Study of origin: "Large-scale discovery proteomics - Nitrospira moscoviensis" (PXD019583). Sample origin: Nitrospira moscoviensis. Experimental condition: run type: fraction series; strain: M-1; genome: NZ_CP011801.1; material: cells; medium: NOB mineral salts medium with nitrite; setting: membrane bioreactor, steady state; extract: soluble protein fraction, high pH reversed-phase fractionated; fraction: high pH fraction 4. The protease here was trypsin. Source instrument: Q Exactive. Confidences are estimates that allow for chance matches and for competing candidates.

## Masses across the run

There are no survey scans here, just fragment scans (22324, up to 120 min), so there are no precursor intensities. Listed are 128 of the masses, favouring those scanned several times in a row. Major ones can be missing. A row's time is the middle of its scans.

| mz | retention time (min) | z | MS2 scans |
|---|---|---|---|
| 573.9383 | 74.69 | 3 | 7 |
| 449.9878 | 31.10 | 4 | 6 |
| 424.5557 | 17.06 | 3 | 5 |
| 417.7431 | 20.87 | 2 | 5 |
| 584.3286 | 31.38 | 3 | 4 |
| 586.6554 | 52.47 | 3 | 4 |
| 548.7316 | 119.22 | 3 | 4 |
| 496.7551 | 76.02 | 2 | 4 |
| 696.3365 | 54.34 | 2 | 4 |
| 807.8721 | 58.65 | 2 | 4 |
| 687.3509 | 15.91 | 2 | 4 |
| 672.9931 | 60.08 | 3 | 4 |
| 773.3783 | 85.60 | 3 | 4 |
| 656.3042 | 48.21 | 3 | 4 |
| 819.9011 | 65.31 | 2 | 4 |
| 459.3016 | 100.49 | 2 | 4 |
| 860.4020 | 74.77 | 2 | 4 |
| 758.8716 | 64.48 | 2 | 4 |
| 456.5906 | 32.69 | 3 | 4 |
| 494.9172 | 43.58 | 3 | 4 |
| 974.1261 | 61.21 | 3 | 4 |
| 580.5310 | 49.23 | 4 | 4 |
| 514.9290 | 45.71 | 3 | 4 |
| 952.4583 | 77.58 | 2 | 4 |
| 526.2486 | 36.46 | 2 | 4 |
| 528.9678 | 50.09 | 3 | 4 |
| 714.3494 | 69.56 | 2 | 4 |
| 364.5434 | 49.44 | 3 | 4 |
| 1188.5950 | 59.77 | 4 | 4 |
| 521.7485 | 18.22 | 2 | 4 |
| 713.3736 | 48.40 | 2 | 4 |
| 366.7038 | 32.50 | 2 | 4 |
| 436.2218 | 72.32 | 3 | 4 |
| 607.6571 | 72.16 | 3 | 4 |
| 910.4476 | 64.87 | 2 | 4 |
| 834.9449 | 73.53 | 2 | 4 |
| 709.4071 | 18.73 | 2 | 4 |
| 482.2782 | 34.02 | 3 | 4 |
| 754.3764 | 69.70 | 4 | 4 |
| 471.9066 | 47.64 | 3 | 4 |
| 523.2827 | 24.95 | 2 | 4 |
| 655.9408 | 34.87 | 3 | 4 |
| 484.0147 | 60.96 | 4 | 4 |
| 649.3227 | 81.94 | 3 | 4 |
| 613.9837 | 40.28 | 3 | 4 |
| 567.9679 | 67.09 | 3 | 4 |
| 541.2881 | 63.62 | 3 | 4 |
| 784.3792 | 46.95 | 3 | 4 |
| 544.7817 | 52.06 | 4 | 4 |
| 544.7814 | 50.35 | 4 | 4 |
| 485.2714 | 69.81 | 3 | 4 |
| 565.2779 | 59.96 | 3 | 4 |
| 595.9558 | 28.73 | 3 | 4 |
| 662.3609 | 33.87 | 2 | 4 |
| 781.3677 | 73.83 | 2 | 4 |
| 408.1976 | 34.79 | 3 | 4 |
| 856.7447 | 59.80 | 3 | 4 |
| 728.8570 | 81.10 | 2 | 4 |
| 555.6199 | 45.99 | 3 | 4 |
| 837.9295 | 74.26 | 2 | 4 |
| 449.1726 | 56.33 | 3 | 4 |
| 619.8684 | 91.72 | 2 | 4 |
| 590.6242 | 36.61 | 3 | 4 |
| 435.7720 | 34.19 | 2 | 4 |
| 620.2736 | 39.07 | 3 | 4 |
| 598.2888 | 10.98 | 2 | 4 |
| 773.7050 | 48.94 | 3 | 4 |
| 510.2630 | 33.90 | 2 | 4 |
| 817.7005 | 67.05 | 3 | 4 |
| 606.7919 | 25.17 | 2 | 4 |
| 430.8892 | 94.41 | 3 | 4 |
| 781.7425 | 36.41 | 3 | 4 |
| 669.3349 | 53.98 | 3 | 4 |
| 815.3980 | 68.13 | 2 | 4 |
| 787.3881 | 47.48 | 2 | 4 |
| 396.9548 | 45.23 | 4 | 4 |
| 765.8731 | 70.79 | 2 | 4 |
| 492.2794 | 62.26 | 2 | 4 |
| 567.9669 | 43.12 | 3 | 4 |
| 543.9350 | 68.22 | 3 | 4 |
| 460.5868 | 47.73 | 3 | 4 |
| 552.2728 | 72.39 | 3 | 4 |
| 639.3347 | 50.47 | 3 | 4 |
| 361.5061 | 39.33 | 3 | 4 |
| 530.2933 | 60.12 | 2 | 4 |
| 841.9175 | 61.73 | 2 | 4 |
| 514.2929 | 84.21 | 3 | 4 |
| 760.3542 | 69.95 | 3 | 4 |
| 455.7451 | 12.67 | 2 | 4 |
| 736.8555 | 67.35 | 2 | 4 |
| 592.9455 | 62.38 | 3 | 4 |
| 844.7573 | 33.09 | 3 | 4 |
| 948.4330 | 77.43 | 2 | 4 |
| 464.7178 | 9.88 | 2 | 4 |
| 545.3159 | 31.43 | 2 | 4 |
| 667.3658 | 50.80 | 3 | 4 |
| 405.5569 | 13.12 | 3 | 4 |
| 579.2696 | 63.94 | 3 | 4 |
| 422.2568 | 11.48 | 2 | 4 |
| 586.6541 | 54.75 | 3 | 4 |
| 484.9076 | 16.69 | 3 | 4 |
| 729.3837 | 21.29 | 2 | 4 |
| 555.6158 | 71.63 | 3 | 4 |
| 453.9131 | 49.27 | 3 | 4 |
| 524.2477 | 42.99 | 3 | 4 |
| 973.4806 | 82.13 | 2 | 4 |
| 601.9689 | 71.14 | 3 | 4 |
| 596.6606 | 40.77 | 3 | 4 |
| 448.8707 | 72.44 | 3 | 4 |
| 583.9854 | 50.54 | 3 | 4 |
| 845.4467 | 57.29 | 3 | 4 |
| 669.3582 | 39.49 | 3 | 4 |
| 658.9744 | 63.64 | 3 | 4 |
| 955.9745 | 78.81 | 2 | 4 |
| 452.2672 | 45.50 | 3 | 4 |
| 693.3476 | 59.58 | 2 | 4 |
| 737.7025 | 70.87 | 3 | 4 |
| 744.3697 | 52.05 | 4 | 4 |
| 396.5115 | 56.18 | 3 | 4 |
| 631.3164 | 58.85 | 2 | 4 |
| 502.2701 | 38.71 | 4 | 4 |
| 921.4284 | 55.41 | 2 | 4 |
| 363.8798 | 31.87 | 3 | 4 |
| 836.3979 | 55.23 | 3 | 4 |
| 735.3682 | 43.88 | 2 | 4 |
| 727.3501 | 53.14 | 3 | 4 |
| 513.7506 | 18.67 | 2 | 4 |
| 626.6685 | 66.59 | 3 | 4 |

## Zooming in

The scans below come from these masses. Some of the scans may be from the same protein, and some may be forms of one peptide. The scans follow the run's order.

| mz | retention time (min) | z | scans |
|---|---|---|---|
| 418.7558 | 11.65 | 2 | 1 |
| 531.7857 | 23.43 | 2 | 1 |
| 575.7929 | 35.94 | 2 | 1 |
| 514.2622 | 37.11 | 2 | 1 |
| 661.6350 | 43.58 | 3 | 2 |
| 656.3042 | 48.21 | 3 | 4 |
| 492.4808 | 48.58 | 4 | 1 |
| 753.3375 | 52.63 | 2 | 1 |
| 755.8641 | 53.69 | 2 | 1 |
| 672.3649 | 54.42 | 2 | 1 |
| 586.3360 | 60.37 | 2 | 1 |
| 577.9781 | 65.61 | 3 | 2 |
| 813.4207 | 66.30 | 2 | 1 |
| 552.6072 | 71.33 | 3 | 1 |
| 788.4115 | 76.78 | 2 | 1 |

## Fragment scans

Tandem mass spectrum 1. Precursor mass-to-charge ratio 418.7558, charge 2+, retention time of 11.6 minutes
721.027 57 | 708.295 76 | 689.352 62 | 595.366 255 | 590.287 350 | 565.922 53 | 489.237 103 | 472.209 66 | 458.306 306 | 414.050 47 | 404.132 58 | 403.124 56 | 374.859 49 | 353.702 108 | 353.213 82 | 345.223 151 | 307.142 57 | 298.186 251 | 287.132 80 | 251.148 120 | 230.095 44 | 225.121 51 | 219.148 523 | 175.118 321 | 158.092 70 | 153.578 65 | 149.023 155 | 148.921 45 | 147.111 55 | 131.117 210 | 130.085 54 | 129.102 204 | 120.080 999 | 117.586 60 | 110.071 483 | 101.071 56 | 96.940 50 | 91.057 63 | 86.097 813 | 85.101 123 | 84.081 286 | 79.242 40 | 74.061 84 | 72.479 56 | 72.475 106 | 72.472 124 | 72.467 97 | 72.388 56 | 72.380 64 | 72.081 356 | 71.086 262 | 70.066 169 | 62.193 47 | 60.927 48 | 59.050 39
Peak assignments: 175.118 (y1), 345.223 (y3), 458.306 (y4), 595.366 (y5), 298.186 (y5 2+), 158.092 (y1-NH3), 353.702 (y6-NH3 2+), 225.121 (b2-NH3), 72.081 (immonium V), 86.097 (immonium L/I), 101.071 (immonium Q), 110.071 (immonium H)
Match: LQHLAVR (highly likely, 95%)
Protein: Potassium channel domain-containing protein (NITMOv2_1356, A0A0K2GA84)

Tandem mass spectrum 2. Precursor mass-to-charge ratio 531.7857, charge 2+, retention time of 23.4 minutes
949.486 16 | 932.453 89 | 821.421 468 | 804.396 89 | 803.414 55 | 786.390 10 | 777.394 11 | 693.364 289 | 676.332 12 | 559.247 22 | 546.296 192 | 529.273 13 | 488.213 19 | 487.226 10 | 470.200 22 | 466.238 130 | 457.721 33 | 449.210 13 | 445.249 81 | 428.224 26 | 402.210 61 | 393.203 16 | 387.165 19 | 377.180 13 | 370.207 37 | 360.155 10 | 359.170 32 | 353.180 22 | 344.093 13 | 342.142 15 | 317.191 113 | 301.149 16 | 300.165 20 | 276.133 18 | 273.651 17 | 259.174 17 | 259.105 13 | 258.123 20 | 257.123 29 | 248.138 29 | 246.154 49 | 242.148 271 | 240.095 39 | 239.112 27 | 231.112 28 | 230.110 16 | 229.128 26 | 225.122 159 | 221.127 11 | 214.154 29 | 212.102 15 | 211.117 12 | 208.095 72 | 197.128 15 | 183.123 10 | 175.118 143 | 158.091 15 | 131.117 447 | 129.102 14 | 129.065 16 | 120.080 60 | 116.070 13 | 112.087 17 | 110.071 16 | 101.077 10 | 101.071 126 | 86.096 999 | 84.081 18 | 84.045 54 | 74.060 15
Peak assignments: 175.118 (y1), 246.154 (y2), 317.191 (y3), 445.249 (y4), 546.296 (y5), 273.651 (y5 2+), 693.364 (y6), 821.421 (y7), 949.486 (y8), 242.148 (b2), 370.207 (b3), 158.091 (y1-NH3), 229.128 (y2-NH3), 300.165 (y3-NH3), 428.224 (y4-NH3), 529.273 (y5-NH3), 676.332 (y6-NH3), 803.414 (y7-H2O), 804.396 (y7-NH3), 402.210 (y7-H2O 2+), 932.453 (y8-NH3), 466.238 (y8-H2O 2+), 225.122 (b2-NH3), 353.180 (b3-NH3), 214.154 (a2), 212.102 (int. TQ-H2O), 230.110 (int. TQ), 248.138 (int. QF-CO), 257.123 (int. QQ), 276.133 (int. QF), 301.149 (int. TQA), 359.170 (int. QFT-H2O), 377.180 (int. QFT), 74.060 (immonium T), 84.045 (immonium Q-NH3), 86.096 (immonium L/I), 101.071 (immonium Q), 112.087 (immonium R-NH3), 120.080 (immonium F)
Match: LQQFTQAAR (almost certain, 99%)
Protein: Potassium channel domain-containing protein (NITMOv2_1356, A0A0K2GA84)

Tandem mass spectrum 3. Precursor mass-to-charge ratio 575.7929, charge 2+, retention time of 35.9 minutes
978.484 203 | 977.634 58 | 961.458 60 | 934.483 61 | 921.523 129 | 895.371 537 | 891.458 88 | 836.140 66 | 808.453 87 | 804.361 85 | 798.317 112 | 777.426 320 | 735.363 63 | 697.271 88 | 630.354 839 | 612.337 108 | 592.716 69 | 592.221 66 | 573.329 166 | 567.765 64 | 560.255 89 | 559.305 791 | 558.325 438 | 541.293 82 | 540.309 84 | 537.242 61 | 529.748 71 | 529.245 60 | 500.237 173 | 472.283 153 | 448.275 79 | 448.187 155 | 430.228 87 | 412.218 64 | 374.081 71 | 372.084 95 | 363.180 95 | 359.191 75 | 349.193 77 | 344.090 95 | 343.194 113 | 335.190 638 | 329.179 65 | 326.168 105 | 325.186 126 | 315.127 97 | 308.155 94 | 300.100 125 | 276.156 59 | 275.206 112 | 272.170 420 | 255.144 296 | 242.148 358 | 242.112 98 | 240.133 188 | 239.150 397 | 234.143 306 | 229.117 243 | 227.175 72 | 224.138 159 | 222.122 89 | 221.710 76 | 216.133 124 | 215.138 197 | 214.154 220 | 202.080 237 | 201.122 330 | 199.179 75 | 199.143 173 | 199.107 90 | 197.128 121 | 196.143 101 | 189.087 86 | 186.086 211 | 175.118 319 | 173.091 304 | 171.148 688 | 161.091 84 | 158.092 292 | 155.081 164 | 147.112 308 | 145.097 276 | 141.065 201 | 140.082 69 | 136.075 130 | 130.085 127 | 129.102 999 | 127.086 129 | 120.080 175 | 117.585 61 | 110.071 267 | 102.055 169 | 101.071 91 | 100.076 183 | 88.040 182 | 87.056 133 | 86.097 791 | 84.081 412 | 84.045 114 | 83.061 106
Peak assignments: 175.118 (y1), 272.170 (y2), 472.283 (y4), 573.329 (y5), 630.354 (y6), 777.426 (y7), 891.458 (y8), 978.484 (y9), 173.091 (b2), 158.092 (y1-NH3), 255.144 (y2-NH3), 612.337 (y6-H2O), 961.458 (y9-NH3), 155.081 (b2-H2O), 242.112 (b3-H2O), 560.255 (b6-H2O), 145.097 (a2), 359.191 (int. GTSI), 86.097 (immonium L/I), 87.056 (immonium N), 120.080 (immonium F)
Match: ATSNFGTSIPR (almost certain, 99%)
Protein: Potassium channel domain-containing protein (NITMOv2_1356, A0A0K2GA84)

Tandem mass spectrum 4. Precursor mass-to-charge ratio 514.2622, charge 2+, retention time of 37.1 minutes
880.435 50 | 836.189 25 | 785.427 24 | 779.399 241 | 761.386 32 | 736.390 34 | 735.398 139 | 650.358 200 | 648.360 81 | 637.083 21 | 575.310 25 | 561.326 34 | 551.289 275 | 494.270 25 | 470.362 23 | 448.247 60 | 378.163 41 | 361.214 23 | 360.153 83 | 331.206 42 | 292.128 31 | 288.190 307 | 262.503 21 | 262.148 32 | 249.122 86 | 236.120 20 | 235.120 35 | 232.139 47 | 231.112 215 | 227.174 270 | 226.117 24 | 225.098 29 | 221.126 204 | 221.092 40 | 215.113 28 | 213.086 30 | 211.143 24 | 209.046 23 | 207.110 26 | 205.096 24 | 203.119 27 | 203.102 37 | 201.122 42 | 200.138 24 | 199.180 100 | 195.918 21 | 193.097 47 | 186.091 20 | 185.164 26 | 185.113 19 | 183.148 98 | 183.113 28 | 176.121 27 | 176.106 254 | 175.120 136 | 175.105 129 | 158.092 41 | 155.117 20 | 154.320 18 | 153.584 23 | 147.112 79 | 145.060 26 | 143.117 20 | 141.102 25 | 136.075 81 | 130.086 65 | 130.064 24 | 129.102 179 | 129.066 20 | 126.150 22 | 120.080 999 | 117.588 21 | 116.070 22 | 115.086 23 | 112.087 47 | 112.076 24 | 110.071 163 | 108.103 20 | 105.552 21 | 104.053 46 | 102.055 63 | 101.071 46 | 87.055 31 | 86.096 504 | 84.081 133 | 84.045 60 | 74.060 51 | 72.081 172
Peak assignments: 175.120 (y1), 232.139 (y2), 331.206 (y3), 494.270 (y4), 551.289 (y5), 650.358 (y6), 779.399 (y7), 249.122 (b2), 378.163 (b3), 158.092 (y1-NH3), 215.113 (y2-NH3), 761.386 (y7-H2O), 231.112 (b2-H2O), 360.153 (b3-H2O), 221.126 (a2), 193.097 (int. GY-CO), 221.092 (int. GY), 72.081 (immonium V), 74.060 (immonium T), 84.045 (immonium E-H2O), 102.055 (immonium E), 112.087 (immonium R-NH3), 120.080 (immonium F), 136.075 (immonium Y), 176.121 (y1 13C)
Match: FTEVGYVGR (almost certain, 99%)
Protein: ATP-dependent protease ATPase subunit HslU (hslU, A0A0K2G716)

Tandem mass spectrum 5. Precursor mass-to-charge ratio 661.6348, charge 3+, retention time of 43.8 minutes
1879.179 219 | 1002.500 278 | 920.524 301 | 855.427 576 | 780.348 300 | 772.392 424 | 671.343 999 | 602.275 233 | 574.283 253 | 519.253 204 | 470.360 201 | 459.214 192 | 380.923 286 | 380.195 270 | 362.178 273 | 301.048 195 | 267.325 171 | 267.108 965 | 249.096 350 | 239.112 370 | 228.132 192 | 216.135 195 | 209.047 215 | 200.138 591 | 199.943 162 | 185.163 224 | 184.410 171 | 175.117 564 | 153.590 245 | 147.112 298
Peak assignments: 175.117 (y1), 671.343 (y6), 772.392 (y7), 602.275 (y10 2+), 267.108 (b2), 380.195 (b3), 780.348 (b7), 459.214 (b8 2+), 855.427 (y8-CH4SO), 1002.500 (y9-CH4SO), 249.096 (b2-H2O), 362.178 (b3-H2O), 239.112 (a2)
Match: HELIDGDHFM[Oxidation]TPSPNTR (highly likely, 90%)
Protein: Putative restriction endonuclease domain-containing protein (NITMOv2_3269, A0A0K2GFC9)

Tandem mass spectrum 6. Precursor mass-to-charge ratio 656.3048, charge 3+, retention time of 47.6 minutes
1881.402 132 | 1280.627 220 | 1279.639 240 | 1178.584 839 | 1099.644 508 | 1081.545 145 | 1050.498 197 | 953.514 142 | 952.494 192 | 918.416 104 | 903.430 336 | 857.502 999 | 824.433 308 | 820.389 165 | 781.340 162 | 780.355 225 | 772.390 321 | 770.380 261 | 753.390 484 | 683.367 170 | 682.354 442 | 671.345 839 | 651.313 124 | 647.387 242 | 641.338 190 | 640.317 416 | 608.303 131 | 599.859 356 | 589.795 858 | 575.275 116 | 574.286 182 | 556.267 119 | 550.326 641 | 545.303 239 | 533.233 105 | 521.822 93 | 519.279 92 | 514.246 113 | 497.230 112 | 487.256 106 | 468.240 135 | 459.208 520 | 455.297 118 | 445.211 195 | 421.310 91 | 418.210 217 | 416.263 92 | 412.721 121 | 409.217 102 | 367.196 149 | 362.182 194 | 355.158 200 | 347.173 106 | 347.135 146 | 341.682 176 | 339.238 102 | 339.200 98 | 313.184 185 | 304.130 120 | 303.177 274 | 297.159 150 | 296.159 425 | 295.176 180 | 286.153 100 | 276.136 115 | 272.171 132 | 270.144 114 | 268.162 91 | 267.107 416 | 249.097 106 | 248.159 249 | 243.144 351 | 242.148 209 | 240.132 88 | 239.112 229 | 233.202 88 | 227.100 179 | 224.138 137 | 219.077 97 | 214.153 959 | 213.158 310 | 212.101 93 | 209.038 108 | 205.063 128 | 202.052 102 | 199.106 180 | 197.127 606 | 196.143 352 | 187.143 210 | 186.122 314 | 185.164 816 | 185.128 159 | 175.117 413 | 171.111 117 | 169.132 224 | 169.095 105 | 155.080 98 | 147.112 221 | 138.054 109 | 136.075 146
Relative to scan 5, this peptide measures about 15.99 Da lighter. Shared peaks include that scan's b2, b7, b8 2+, y1, y6 and y7.
Peak assignments: 175.117 (y1), 487.256 (y4), 574.286 (y5), 671.345 (y6), 772.390 (y7), 903.430 (y8), 1050.498 (y9), 267.107 (b2), 608.303 (b5), 780.355 (b7), 459.208 (b8 2+), 249.097 (b2-H2O), 362.182 (b3-H2O), 239.112 (a2)
Match: HELIDGDHFMTPSPNTR (almost certain, 99%)
Protein: Putative restriction endonuclease domain-containing protein (NITMOv2_3269, A0A0K2GFC9)
Apparently also in the isolation window: QIAAM[Oxidation]GVTPEQAAHEIQR (3+, m/z 656.00): 242.148 (b2), 303.177 (y2), 313.184 (b3), 416.263 (y3), 545.303 (y4), 824.433 (y7), 952.494 (y8), 1178.584 (y10), 1279.639 (y11)

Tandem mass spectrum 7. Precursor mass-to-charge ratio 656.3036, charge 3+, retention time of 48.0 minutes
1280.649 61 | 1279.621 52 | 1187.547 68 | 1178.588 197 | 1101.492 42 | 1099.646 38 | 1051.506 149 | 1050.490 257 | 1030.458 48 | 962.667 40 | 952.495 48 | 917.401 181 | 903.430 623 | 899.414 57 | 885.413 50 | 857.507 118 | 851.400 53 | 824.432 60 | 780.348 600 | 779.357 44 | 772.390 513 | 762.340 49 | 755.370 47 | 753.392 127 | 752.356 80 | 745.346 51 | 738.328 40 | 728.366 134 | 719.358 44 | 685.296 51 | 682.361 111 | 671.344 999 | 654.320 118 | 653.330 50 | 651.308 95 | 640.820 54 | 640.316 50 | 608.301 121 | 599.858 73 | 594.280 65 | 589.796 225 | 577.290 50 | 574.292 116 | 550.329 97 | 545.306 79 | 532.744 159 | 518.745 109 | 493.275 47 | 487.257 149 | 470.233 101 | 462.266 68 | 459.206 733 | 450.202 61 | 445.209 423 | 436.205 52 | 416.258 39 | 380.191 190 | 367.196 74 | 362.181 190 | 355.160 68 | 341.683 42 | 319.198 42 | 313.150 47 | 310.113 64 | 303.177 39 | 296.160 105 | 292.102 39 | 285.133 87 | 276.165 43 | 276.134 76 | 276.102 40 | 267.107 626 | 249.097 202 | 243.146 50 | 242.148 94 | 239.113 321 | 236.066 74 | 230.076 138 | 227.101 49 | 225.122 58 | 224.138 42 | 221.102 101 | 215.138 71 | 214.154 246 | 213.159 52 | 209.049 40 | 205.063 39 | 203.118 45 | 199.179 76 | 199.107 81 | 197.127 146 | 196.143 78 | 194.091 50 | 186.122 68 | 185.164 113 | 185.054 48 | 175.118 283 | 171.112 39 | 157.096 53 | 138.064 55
Same precursor as scan 6 and at about the same time. The peaks in common include that scan's b8 2+, y1, y4, y5, y6, y7, y8 and y9.
Peak assignments: 175.118 (y1), 276.165 (y2), 487.257 (y4), 574.292 (y5), 671.344 (y6), 772.390 (y7), 903.430 (y8), 1050.490 (y9), 1187.547 (y10), 594.280 (y10 2+), 267.107 (b2), 380.191 (b3), 493.275 (b4), 608.301 (b5), 780.348 (b7), 917.401 (b8), 459.206 (b8 2+), 532.744 (b9 2+), 470.233 (y4-NH3), 653.330 (y6-H2O), 654.320 (y6-NH3), 755.370 (y7-NH3), 885.413 (y8-H2O), 249.097 (b2-H2O), 362.181 (b3-H2O), 762.340 (b7-H2O), 450.202 (b8-H2O 2+), 239.113 (a2), 752.356 (a7), 171.112 (int. TP-CO), 199.107 (int. TP), 285.133 (int. HF), 310.113 (int. GDH), 313.150 (int. PNT)
Match: HELIDGDHFMTPSPNTR (almost certain, 99%)
Protein: Putative restriction endonuclease domain-containing protein (NITMOv2_3269, A0A0K2GFC9)
Apparently also in the isolation window: QIAAM[Oxidation]GVTPEQAAHEIQR (3+, m/z 656.00): 242.148 (b2), 303.177 (y2), 416.258 (y3), 682.361 (y5), 753.392 (y6), 824.432 (y7), 952.495 (y8), 1178.588 (y10)

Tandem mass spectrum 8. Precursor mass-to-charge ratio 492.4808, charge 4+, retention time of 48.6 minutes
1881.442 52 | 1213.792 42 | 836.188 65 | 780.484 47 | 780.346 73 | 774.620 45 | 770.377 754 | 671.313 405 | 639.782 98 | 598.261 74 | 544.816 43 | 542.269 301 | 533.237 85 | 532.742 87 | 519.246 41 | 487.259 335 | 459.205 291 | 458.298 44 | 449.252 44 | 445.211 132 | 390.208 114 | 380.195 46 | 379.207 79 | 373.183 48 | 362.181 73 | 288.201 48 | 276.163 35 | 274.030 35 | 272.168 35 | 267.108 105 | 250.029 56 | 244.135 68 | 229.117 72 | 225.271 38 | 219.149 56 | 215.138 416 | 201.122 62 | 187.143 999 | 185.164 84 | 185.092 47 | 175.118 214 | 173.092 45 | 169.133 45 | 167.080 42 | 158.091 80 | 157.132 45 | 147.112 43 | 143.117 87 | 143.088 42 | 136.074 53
Same neutral mass as scan 6, in a different charge state. Shared peaks include that scan's b2, b7, b8 2+, y1 and y4.
Peak assignments: 175.118 (y1), 276.163 (y2), 390.208 (y3), 487.259 (y4), 244.135 (y4 2+), 267.108 (b2), 380.195 (b3), 780.346 (b7), 459.205 (b8 2+), 532.742 (b9 2+), 598.261 (b10 2+), 158.091 (y1-NH3), 373.183 (y3-NH3), 671.313 (y12-H2O 2+), 362.181 (b3-H2O), 639.782 (b11-H2O 2+)
Match: HELIDGDHFMTPSPNTR (almost certain, 99%)
Protein: Putative restriction endonuclease domain-containing protein (NITMOv2_3269, A0A0K2GFC9)

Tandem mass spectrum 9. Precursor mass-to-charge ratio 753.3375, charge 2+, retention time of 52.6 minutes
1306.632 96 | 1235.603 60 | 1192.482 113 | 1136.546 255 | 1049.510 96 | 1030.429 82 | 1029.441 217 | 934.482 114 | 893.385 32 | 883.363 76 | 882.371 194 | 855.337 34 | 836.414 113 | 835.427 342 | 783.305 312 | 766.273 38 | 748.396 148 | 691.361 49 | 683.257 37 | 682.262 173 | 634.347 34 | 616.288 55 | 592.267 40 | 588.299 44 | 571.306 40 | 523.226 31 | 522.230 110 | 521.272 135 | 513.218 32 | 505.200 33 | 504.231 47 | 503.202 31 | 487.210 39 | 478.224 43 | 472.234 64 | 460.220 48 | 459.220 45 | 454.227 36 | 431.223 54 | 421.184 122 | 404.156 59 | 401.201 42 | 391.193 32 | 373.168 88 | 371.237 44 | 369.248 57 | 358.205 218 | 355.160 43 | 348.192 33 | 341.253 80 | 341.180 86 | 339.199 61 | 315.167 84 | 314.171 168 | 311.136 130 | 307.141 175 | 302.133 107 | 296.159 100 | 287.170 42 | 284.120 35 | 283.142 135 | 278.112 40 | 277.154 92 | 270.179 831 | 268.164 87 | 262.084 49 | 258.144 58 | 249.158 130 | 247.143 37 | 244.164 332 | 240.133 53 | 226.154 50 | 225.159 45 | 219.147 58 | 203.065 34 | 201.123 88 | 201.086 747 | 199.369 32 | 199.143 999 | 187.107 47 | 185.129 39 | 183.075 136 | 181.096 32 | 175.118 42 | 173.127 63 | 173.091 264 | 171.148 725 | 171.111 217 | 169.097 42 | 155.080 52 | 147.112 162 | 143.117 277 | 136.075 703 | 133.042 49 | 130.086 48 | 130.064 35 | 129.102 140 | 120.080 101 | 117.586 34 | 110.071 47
Peak assignments: 147.112 (y1), 307.141 (y2), 421.184 (y3), 522.230 (y4), 682.262 (y5), 783.305 (y6), 882.371 (y7), 1029.441 (y8), 201.086 (b2), 314.171 (b3), 129.102 (y1-H2O), 130.086 (y1-NH3), 404.156 (y3-NH3), 505.200 (y4-NH3), 766.273 (y6-NH3), 183.075 (b2-H2O), 296.159 (b3-H2O), 459.220 (b4-H2O), 173.091 (a2), 348.192 (int. AIY), 120.080 (immonium F), 133.042 (immonium C(cam)), 136.075 (immonium Y)
Match: EAIYFVTC[Carbamidomethyl]TNC[Carbamidomethyl]K (almost certain, 99%)
Protein: Uncharacterized protein (NITMOv2_0686, A0A0K2G937)
Apparently also in the isolation window: VVAVSDVSGGIYNPK (2+, m/z 752.90): 199.143 (b2), 244.164 (y2), 270.179 (b3), 358.205 (y3), 369.248 (b4), 521.272 (y4), 571.306 (b6), 634.347 (y5), 748.396 (y7), 835.427 (y8), 1136.546 (y11)

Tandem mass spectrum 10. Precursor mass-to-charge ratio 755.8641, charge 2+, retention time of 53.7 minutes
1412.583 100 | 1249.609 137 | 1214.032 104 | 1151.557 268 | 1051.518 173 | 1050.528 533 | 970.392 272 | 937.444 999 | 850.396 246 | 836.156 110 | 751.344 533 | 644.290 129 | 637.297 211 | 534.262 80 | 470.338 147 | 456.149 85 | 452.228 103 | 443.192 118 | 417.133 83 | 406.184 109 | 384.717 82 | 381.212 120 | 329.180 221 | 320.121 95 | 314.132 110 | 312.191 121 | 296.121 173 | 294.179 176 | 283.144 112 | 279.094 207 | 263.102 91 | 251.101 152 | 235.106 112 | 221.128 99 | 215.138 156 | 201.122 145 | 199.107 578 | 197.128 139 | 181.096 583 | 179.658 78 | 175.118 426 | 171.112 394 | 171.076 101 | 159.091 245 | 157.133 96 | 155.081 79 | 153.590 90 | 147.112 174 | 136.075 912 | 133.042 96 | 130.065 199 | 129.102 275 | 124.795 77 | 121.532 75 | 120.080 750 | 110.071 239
Peak assignments: 175.118 (y1), 452.228 (y3), 637.297 (y5), 751.344 (y6), 937.444 (y8), 1050.528 (y9), 263.102 (b2), 443.192 (b4-H2O), 235.106 (a2), 294.179 (int. PTL-H2O), 296.121 (int. DPT-H2O), 312.191 (int. PTL), 314.132 (int. DPT), 120.080 (immonium F), 136.075 (immonium Y)
Match: FDPTLSVNGQYNR (almost certain, 99%)
Protein: Putative Outer membrane efflux protein (NITMOv2_3577, A0A0K2GGL0)

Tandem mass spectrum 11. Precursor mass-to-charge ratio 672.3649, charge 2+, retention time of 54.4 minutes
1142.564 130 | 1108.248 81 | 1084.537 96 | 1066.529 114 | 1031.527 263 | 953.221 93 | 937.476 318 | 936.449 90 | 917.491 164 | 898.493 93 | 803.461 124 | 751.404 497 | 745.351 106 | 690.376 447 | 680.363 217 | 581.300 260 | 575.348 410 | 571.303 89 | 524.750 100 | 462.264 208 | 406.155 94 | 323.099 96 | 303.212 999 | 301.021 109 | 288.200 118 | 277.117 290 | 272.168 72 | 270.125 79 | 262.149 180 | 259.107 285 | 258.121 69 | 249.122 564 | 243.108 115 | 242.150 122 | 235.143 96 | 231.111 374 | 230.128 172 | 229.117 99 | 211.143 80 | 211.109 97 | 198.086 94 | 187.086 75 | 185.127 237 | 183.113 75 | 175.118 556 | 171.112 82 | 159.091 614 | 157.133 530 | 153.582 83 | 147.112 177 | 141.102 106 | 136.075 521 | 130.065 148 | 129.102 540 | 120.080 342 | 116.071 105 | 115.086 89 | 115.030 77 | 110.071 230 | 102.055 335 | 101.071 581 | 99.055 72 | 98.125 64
Peak assignments: 175.118 (y1), 262.149 (y2), 462.264 (y4), 575.348 (y5), 690.376 (y6), 803.461 (y7), 917.491 (y8), 185.127 (b2), 1142.564 (y10-NH3), 571.303 (y10-H2O 2+), 157.133 (a2), 101.071 (immonium Q)
Match: ALQNNLDISISR (almost certain, 99%)
Protein: Putative Outer membrane efflux protein (NITMOv2_3577, A0A0K2GGL0)

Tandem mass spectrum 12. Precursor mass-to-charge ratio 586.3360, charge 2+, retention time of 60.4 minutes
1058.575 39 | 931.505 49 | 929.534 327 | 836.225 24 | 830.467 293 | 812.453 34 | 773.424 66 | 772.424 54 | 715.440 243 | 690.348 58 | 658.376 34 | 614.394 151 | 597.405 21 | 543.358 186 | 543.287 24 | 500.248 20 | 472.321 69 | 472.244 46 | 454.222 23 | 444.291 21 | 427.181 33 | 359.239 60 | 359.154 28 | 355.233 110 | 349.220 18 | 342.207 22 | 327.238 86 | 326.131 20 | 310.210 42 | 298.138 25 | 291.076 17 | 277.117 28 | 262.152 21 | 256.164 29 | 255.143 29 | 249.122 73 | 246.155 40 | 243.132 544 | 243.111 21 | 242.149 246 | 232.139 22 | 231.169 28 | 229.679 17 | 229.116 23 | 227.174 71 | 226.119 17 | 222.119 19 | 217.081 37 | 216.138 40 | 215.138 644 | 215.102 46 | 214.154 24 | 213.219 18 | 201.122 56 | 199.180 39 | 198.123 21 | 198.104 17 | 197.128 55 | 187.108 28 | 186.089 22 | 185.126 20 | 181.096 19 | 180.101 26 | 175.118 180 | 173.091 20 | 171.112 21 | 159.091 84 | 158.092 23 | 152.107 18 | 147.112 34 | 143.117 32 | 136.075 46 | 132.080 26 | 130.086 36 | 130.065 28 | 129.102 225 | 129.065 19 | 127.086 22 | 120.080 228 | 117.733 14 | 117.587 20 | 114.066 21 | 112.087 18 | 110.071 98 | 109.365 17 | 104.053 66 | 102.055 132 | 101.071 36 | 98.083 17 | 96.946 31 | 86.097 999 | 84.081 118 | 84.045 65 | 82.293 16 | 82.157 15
Peak assignments: 175.118 (y1), 246.155 (y2), 359.239 (y3), 472.321 (y4), 543.358 (y5), 614.394 (y6), 715.440 (y7), 830.467 (y8), 929.534 (y9), 1058.575 (y10), 243.132 (b2), 158.092 (y1-NH3), 349.220 (y7-H2O 2+), 812.453 (y8-H2O), 215.138 (a2), 173.091 (int. TA), 185.126 (int. AL), 187.108 (int. VD-CO), 199.180 (int. LI-CO), 201.122 (int. EV-CO), 215.102 (int. VD), 217.081 (int. DT), 227.174 (int. LI), 229.116 (int. EV), 256.164 (int. AAL), 359.154 (int. DTAA), 84.045 (immonium E-H2O), 86.097 (immonium L/I), 102.055 (immonium E), 112.087 (immonium R-NH3)
Match: LEVDTAALIAR (almost certain, 99%)
Protein: Putative Cytochrome c (NITMOv2_3943, A0A0K2GH87)

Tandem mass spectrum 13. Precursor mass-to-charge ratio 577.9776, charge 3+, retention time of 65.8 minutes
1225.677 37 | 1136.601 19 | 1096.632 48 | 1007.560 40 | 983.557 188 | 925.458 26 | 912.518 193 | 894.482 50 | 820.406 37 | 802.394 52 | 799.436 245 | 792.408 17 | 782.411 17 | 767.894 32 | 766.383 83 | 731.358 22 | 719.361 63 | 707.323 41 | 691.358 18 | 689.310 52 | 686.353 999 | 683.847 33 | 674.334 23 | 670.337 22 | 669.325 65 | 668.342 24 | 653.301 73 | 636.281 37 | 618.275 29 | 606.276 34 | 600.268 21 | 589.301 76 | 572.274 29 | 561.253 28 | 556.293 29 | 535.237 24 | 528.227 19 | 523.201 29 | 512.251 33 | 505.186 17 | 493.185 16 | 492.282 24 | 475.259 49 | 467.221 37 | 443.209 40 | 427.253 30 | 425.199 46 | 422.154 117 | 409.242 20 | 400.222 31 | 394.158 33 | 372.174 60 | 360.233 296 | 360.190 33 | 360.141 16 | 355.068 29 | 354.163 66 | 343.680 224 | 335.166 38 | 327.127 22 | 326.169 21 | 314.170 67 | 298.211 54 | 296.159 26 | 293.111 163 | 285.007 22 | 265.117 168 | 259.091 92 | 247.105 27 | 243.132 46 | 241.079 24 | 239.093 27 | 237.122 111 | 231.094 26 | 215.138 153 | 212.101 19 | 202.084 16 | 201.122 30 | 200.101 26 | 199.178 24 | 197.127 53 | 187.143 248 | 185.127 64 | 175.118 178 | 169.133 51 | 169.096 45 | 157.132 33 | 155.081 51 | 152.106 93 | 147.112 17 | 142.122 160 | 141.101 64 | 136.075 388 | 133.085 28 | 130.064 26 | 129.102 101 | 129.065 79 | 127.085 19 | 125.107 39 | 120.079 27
Peak assignments: 175.118 (y1), 360.233 (y3), 475.259 (y4), 589.301 (y5), 686.353 (y6), 343.680 (y6 2+), 799.436 (y7), 400.222 (y7 2+), 912.518 (y8), 983.557 (y9), 492.282 (y9 2+), 1096.632 (y10), 1225.677 (y11), 215.138 (b2), 636.281 (b5), 820.406 (b7), 572.274 (y5-NH3), 668.342 (y6-H2O), 669.325 (y6-NH3), 335.166 (y6-NH3 2+), 782.411 (y7-NH3), 197.127 (b2-H2O), 360.190 (b3-H2O), 618.275 (b5-H2O), 731.358 (b6-H2O), 802.394 (b7-H2O), 187.143 (a2), 792.408 (a7), 157.132 (int. LA-CO), 185.127 (int. LA), 212.101 (int. PN), 231.094 (int. EE-CO), 237.122 (int. TY-CO), 241.079 (int. EE-H2O), 243.132 (int. EL), 247.105 (int. TY-H2O), 259.091 (int. EE), 265.117 (int. TY), 293.111 (int. YE), 296.159 (int. ELA-H2O), 298.211 (int. LAL), 314.170 (int. ELA), 327.127 (int. PND), 354.163 (int. EEL-H2O), 372.174 (int. EEL), 394.158 (int. TYE), 422.154 (int. YEE), 427.253 (int. ELAL), 443.209 (int. EELA), 523.201 (int. TYEE), 535.237 (int. YEEL), 136.075 (immonium Y)
Match: LTYEELALLPNDGKR (almost certain, 99%)
Protein: Putative restriction endonuclease domain-containing protein (NITMOv2_3269, A0A0K2GFC9)

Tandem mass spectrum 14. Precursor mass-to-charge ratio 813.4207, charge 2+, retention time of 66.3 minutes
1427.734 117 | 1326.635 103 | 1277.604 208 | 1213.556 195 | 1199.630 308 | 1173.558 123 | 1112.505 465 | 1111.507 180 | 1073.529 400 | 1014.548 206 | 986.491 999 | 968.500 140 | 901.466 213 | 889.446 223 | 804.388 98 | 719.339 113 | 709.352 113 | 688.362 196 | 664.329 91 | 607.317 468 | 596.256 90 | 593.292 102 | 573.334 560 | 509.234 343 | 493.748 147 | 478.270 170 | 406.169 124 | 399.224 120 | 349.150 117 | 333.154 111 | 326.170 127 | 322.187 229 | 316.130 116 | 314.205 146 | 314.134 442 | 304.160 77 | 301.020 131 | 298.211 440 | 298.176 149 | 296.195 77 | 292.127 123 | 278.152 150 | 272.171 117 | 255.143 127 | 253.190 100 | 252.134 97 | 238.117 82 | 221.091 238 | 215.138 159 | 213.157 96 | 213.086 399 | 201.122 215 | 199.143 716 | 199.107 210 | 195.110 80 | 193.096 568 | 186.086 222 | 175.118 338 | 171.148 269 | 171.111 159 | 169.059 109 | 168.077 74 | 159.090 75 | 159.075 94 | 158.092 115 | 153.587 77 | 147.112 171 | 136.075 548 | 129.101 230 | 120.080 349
Peak assignments: 175.118 (y1), 272.171 (y2), 573.334 (y5), 688.362 (y6), 901.466 (y8), 1014.548 (y9), 1199.630 (y11), 1427.734 (y13), 199.107 (b2), 314.134 (b3), 158.092 (y1-NH3), 255.143 (y2-NH3), 171.111 (a2), 326.170 (int. PDI), 399.224 (int. SLTP)
Match: TPDIGQLNVN[Deamidated]SLTPR (almost certain, 98%)
Protein: ATP-dependent protease ATPase subunit HslU (hslU, A0A0K2G716)

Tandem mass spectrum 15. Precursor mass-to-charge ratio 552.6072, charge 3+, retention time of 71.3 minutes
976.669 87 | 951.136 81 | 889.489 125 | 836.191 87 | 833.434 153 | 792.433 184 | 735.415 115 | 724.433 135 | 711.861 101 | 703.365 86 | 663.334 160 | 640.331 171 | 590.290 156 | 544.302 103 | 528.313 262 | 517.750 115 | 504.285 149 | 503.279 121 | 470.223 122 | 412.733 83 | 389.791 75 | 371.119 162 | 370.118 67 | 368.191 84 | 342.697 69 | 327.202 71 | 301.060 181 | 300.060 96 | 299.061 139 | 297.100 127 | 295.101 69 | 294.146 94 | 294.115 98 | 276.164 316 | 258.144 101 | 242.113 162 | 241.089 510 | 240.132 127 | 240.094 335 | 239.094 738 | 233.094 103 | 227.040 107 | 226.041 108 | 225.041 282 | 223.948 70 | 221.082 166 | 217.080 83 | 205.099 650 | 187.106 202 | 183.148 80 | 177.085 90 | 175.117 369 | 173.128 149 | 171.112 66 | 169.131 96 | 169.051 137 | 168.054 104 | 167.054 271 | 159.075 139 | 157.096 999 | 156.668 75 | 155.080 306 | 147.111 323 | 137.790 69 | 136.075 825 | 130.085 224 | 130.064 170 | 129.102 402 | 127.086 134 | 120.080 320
Peak assignments: no ion series assigned
Match: no peptide assigned

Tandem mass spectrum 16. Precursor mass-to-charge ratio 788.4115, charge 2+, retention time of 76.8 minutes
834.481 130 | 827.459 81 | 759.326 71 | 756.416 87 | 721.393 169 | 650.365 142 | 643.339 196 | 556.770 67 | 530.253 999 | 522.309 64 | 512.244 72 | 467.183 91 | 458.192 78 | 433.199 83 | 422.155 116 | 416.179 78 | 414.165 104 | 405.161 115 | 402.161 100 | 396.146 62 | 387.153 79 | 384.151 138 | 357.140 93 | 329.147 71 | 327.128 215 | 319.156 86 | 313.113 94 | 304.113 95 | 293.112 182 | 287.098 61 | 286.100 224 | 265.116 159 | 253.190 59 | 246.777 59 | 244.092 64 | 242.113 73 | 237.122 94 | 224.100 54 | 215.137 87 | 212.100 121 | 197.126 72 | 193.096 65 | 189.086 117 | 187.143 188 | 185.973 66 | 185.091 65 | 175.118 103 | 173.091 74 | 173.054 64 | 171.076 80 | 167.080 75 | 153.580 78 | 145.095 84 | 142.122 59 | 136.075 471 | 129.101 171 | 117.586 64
Compared with scan 13, this peptide measures about 156.10 Da lighter. The peaks in common include that scan's b2. Moved by the same mass: that scan's y4 to 319.156 (y3 here), y5 to 433.199 (y4 here), y6 to 530.253 (y5 here), y7 to 643.339 (y6 here), y8 to 756.416 (y7 here).
Peak assignments: 319.156 (y3), 433.199 (y4), 530.253 (y5), 643.339 (y6), 756.416 (y7), 827.459 (y8), 215.137 (b2), 129.101 (y1-H2O), 416.179 (y4-NH3), 512.244 (y5-H2O), 197.126 (b2-H2O), 187.143 (a2), 327.128 (int. PND), 384.151 (int. PNDG), 136.075 (immonium Y)
Match: LTYEELALLPNDGK (almost certain, 99%)
Protein: Putative restriction endonuclease domain-containing protein (NITMOv2_3269, A0A0K2GFC9)

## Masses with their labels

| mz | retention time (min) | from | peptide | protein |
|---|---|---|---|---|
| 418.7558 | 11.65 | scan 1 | LQHLAVR | Potassium channel domain-containing protein (A0A0K2GA84) |
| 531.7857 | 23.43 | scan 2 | LQQFTQAAR | Potassium channel domain-containing protein (A0A0K2GA84) |
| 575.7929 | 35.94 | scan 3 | ATSNFGTSIPR | Potassium channel domain-containing protein (A0A0K2GA84) |
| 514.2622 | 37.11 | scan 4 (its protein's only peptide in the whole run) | FTEVGYVGR | hslU (rests on one peptide) |
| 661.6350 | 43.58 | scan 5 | HELIDGDHFM[Oxidation]TPSPNTR | Putative restriction endonuclease domain-containing protein (A0A0K2GFC9) |
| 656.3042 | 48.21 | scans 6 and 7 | HELIDGDHFMTPSPNTR | Putative restriction endonuclease domain-containing protein (A0A0K2GFC9) |
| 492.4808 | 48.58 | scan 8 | HELIDGDHFMTPSPNTR | Putative restriction endonuclease domain-containing protein (A0A0K2GFC9) |
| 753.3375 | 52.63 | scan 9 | EAIYFVTC[Carbamidomethyl]TNC[Carbamidomethyl]K | Uncharacterized protein (A0A0K2G937) |
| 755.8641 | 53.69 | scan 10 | FDPTLSVNGQYNR | Putative Outer membrane efflux protein (A0A0K2GGL0) |
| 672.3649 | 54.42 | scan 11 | ALQNNLDISISR | Putative Outer membrane efflux protein (A0A0K2GGL0) |
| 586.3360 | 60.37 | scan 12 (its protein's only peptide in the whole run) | LEVDTAALIAR | Putative Cytochrome c (A0A0K2GH87) (rests on one peptide) |
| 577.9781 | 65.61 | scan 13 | LTYEELALLPNDGKR | Putative restriction endonuclease domain-containing protein (A0A0K2GFC9) |
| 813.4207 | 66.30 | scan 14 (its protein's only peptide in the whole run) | TPDIGQLNVN[Deamidated]SLTPR | hslU (rests on one peptide) |
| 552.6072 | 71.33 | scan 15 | unknown | - |
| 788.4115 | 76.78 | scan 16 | LTYEELALLPNDGK | Putative restriction endonuclease domain-containing protein (A0A0K2GFC9) |

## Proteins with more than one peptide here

- Scans 1, 2 and 3: 3 peptides of Potassium channel domain-containing protein (NITMOv2_1356, A0A0K2GA84). These scans cover residues 83-91, 116-122 and 170-180 of its 275 residues.
- Scans 4 and 14: 2 peptides of ATP-dependent protease ATPase subunit HslU (hslU, A0A0K2G716). These scans cover residues 5-19 and 98-106 of its 465 residues.
- Scans 5, 6, 7, 8, 13 and 16: 3 peptides of Putative restriction endonuclease domain-containing protein (NITMOv2_3269, A0A0K2GFC9). These scans cover residues 8-39 of its 184 residues.
- Scans 10 and 11: 2 peptides of Putative Outer membrane efflux protein (NITMOv2_3577, A0A0K2GGL0). These scans cover residues 54-65 and 82-94 of its 520 residues.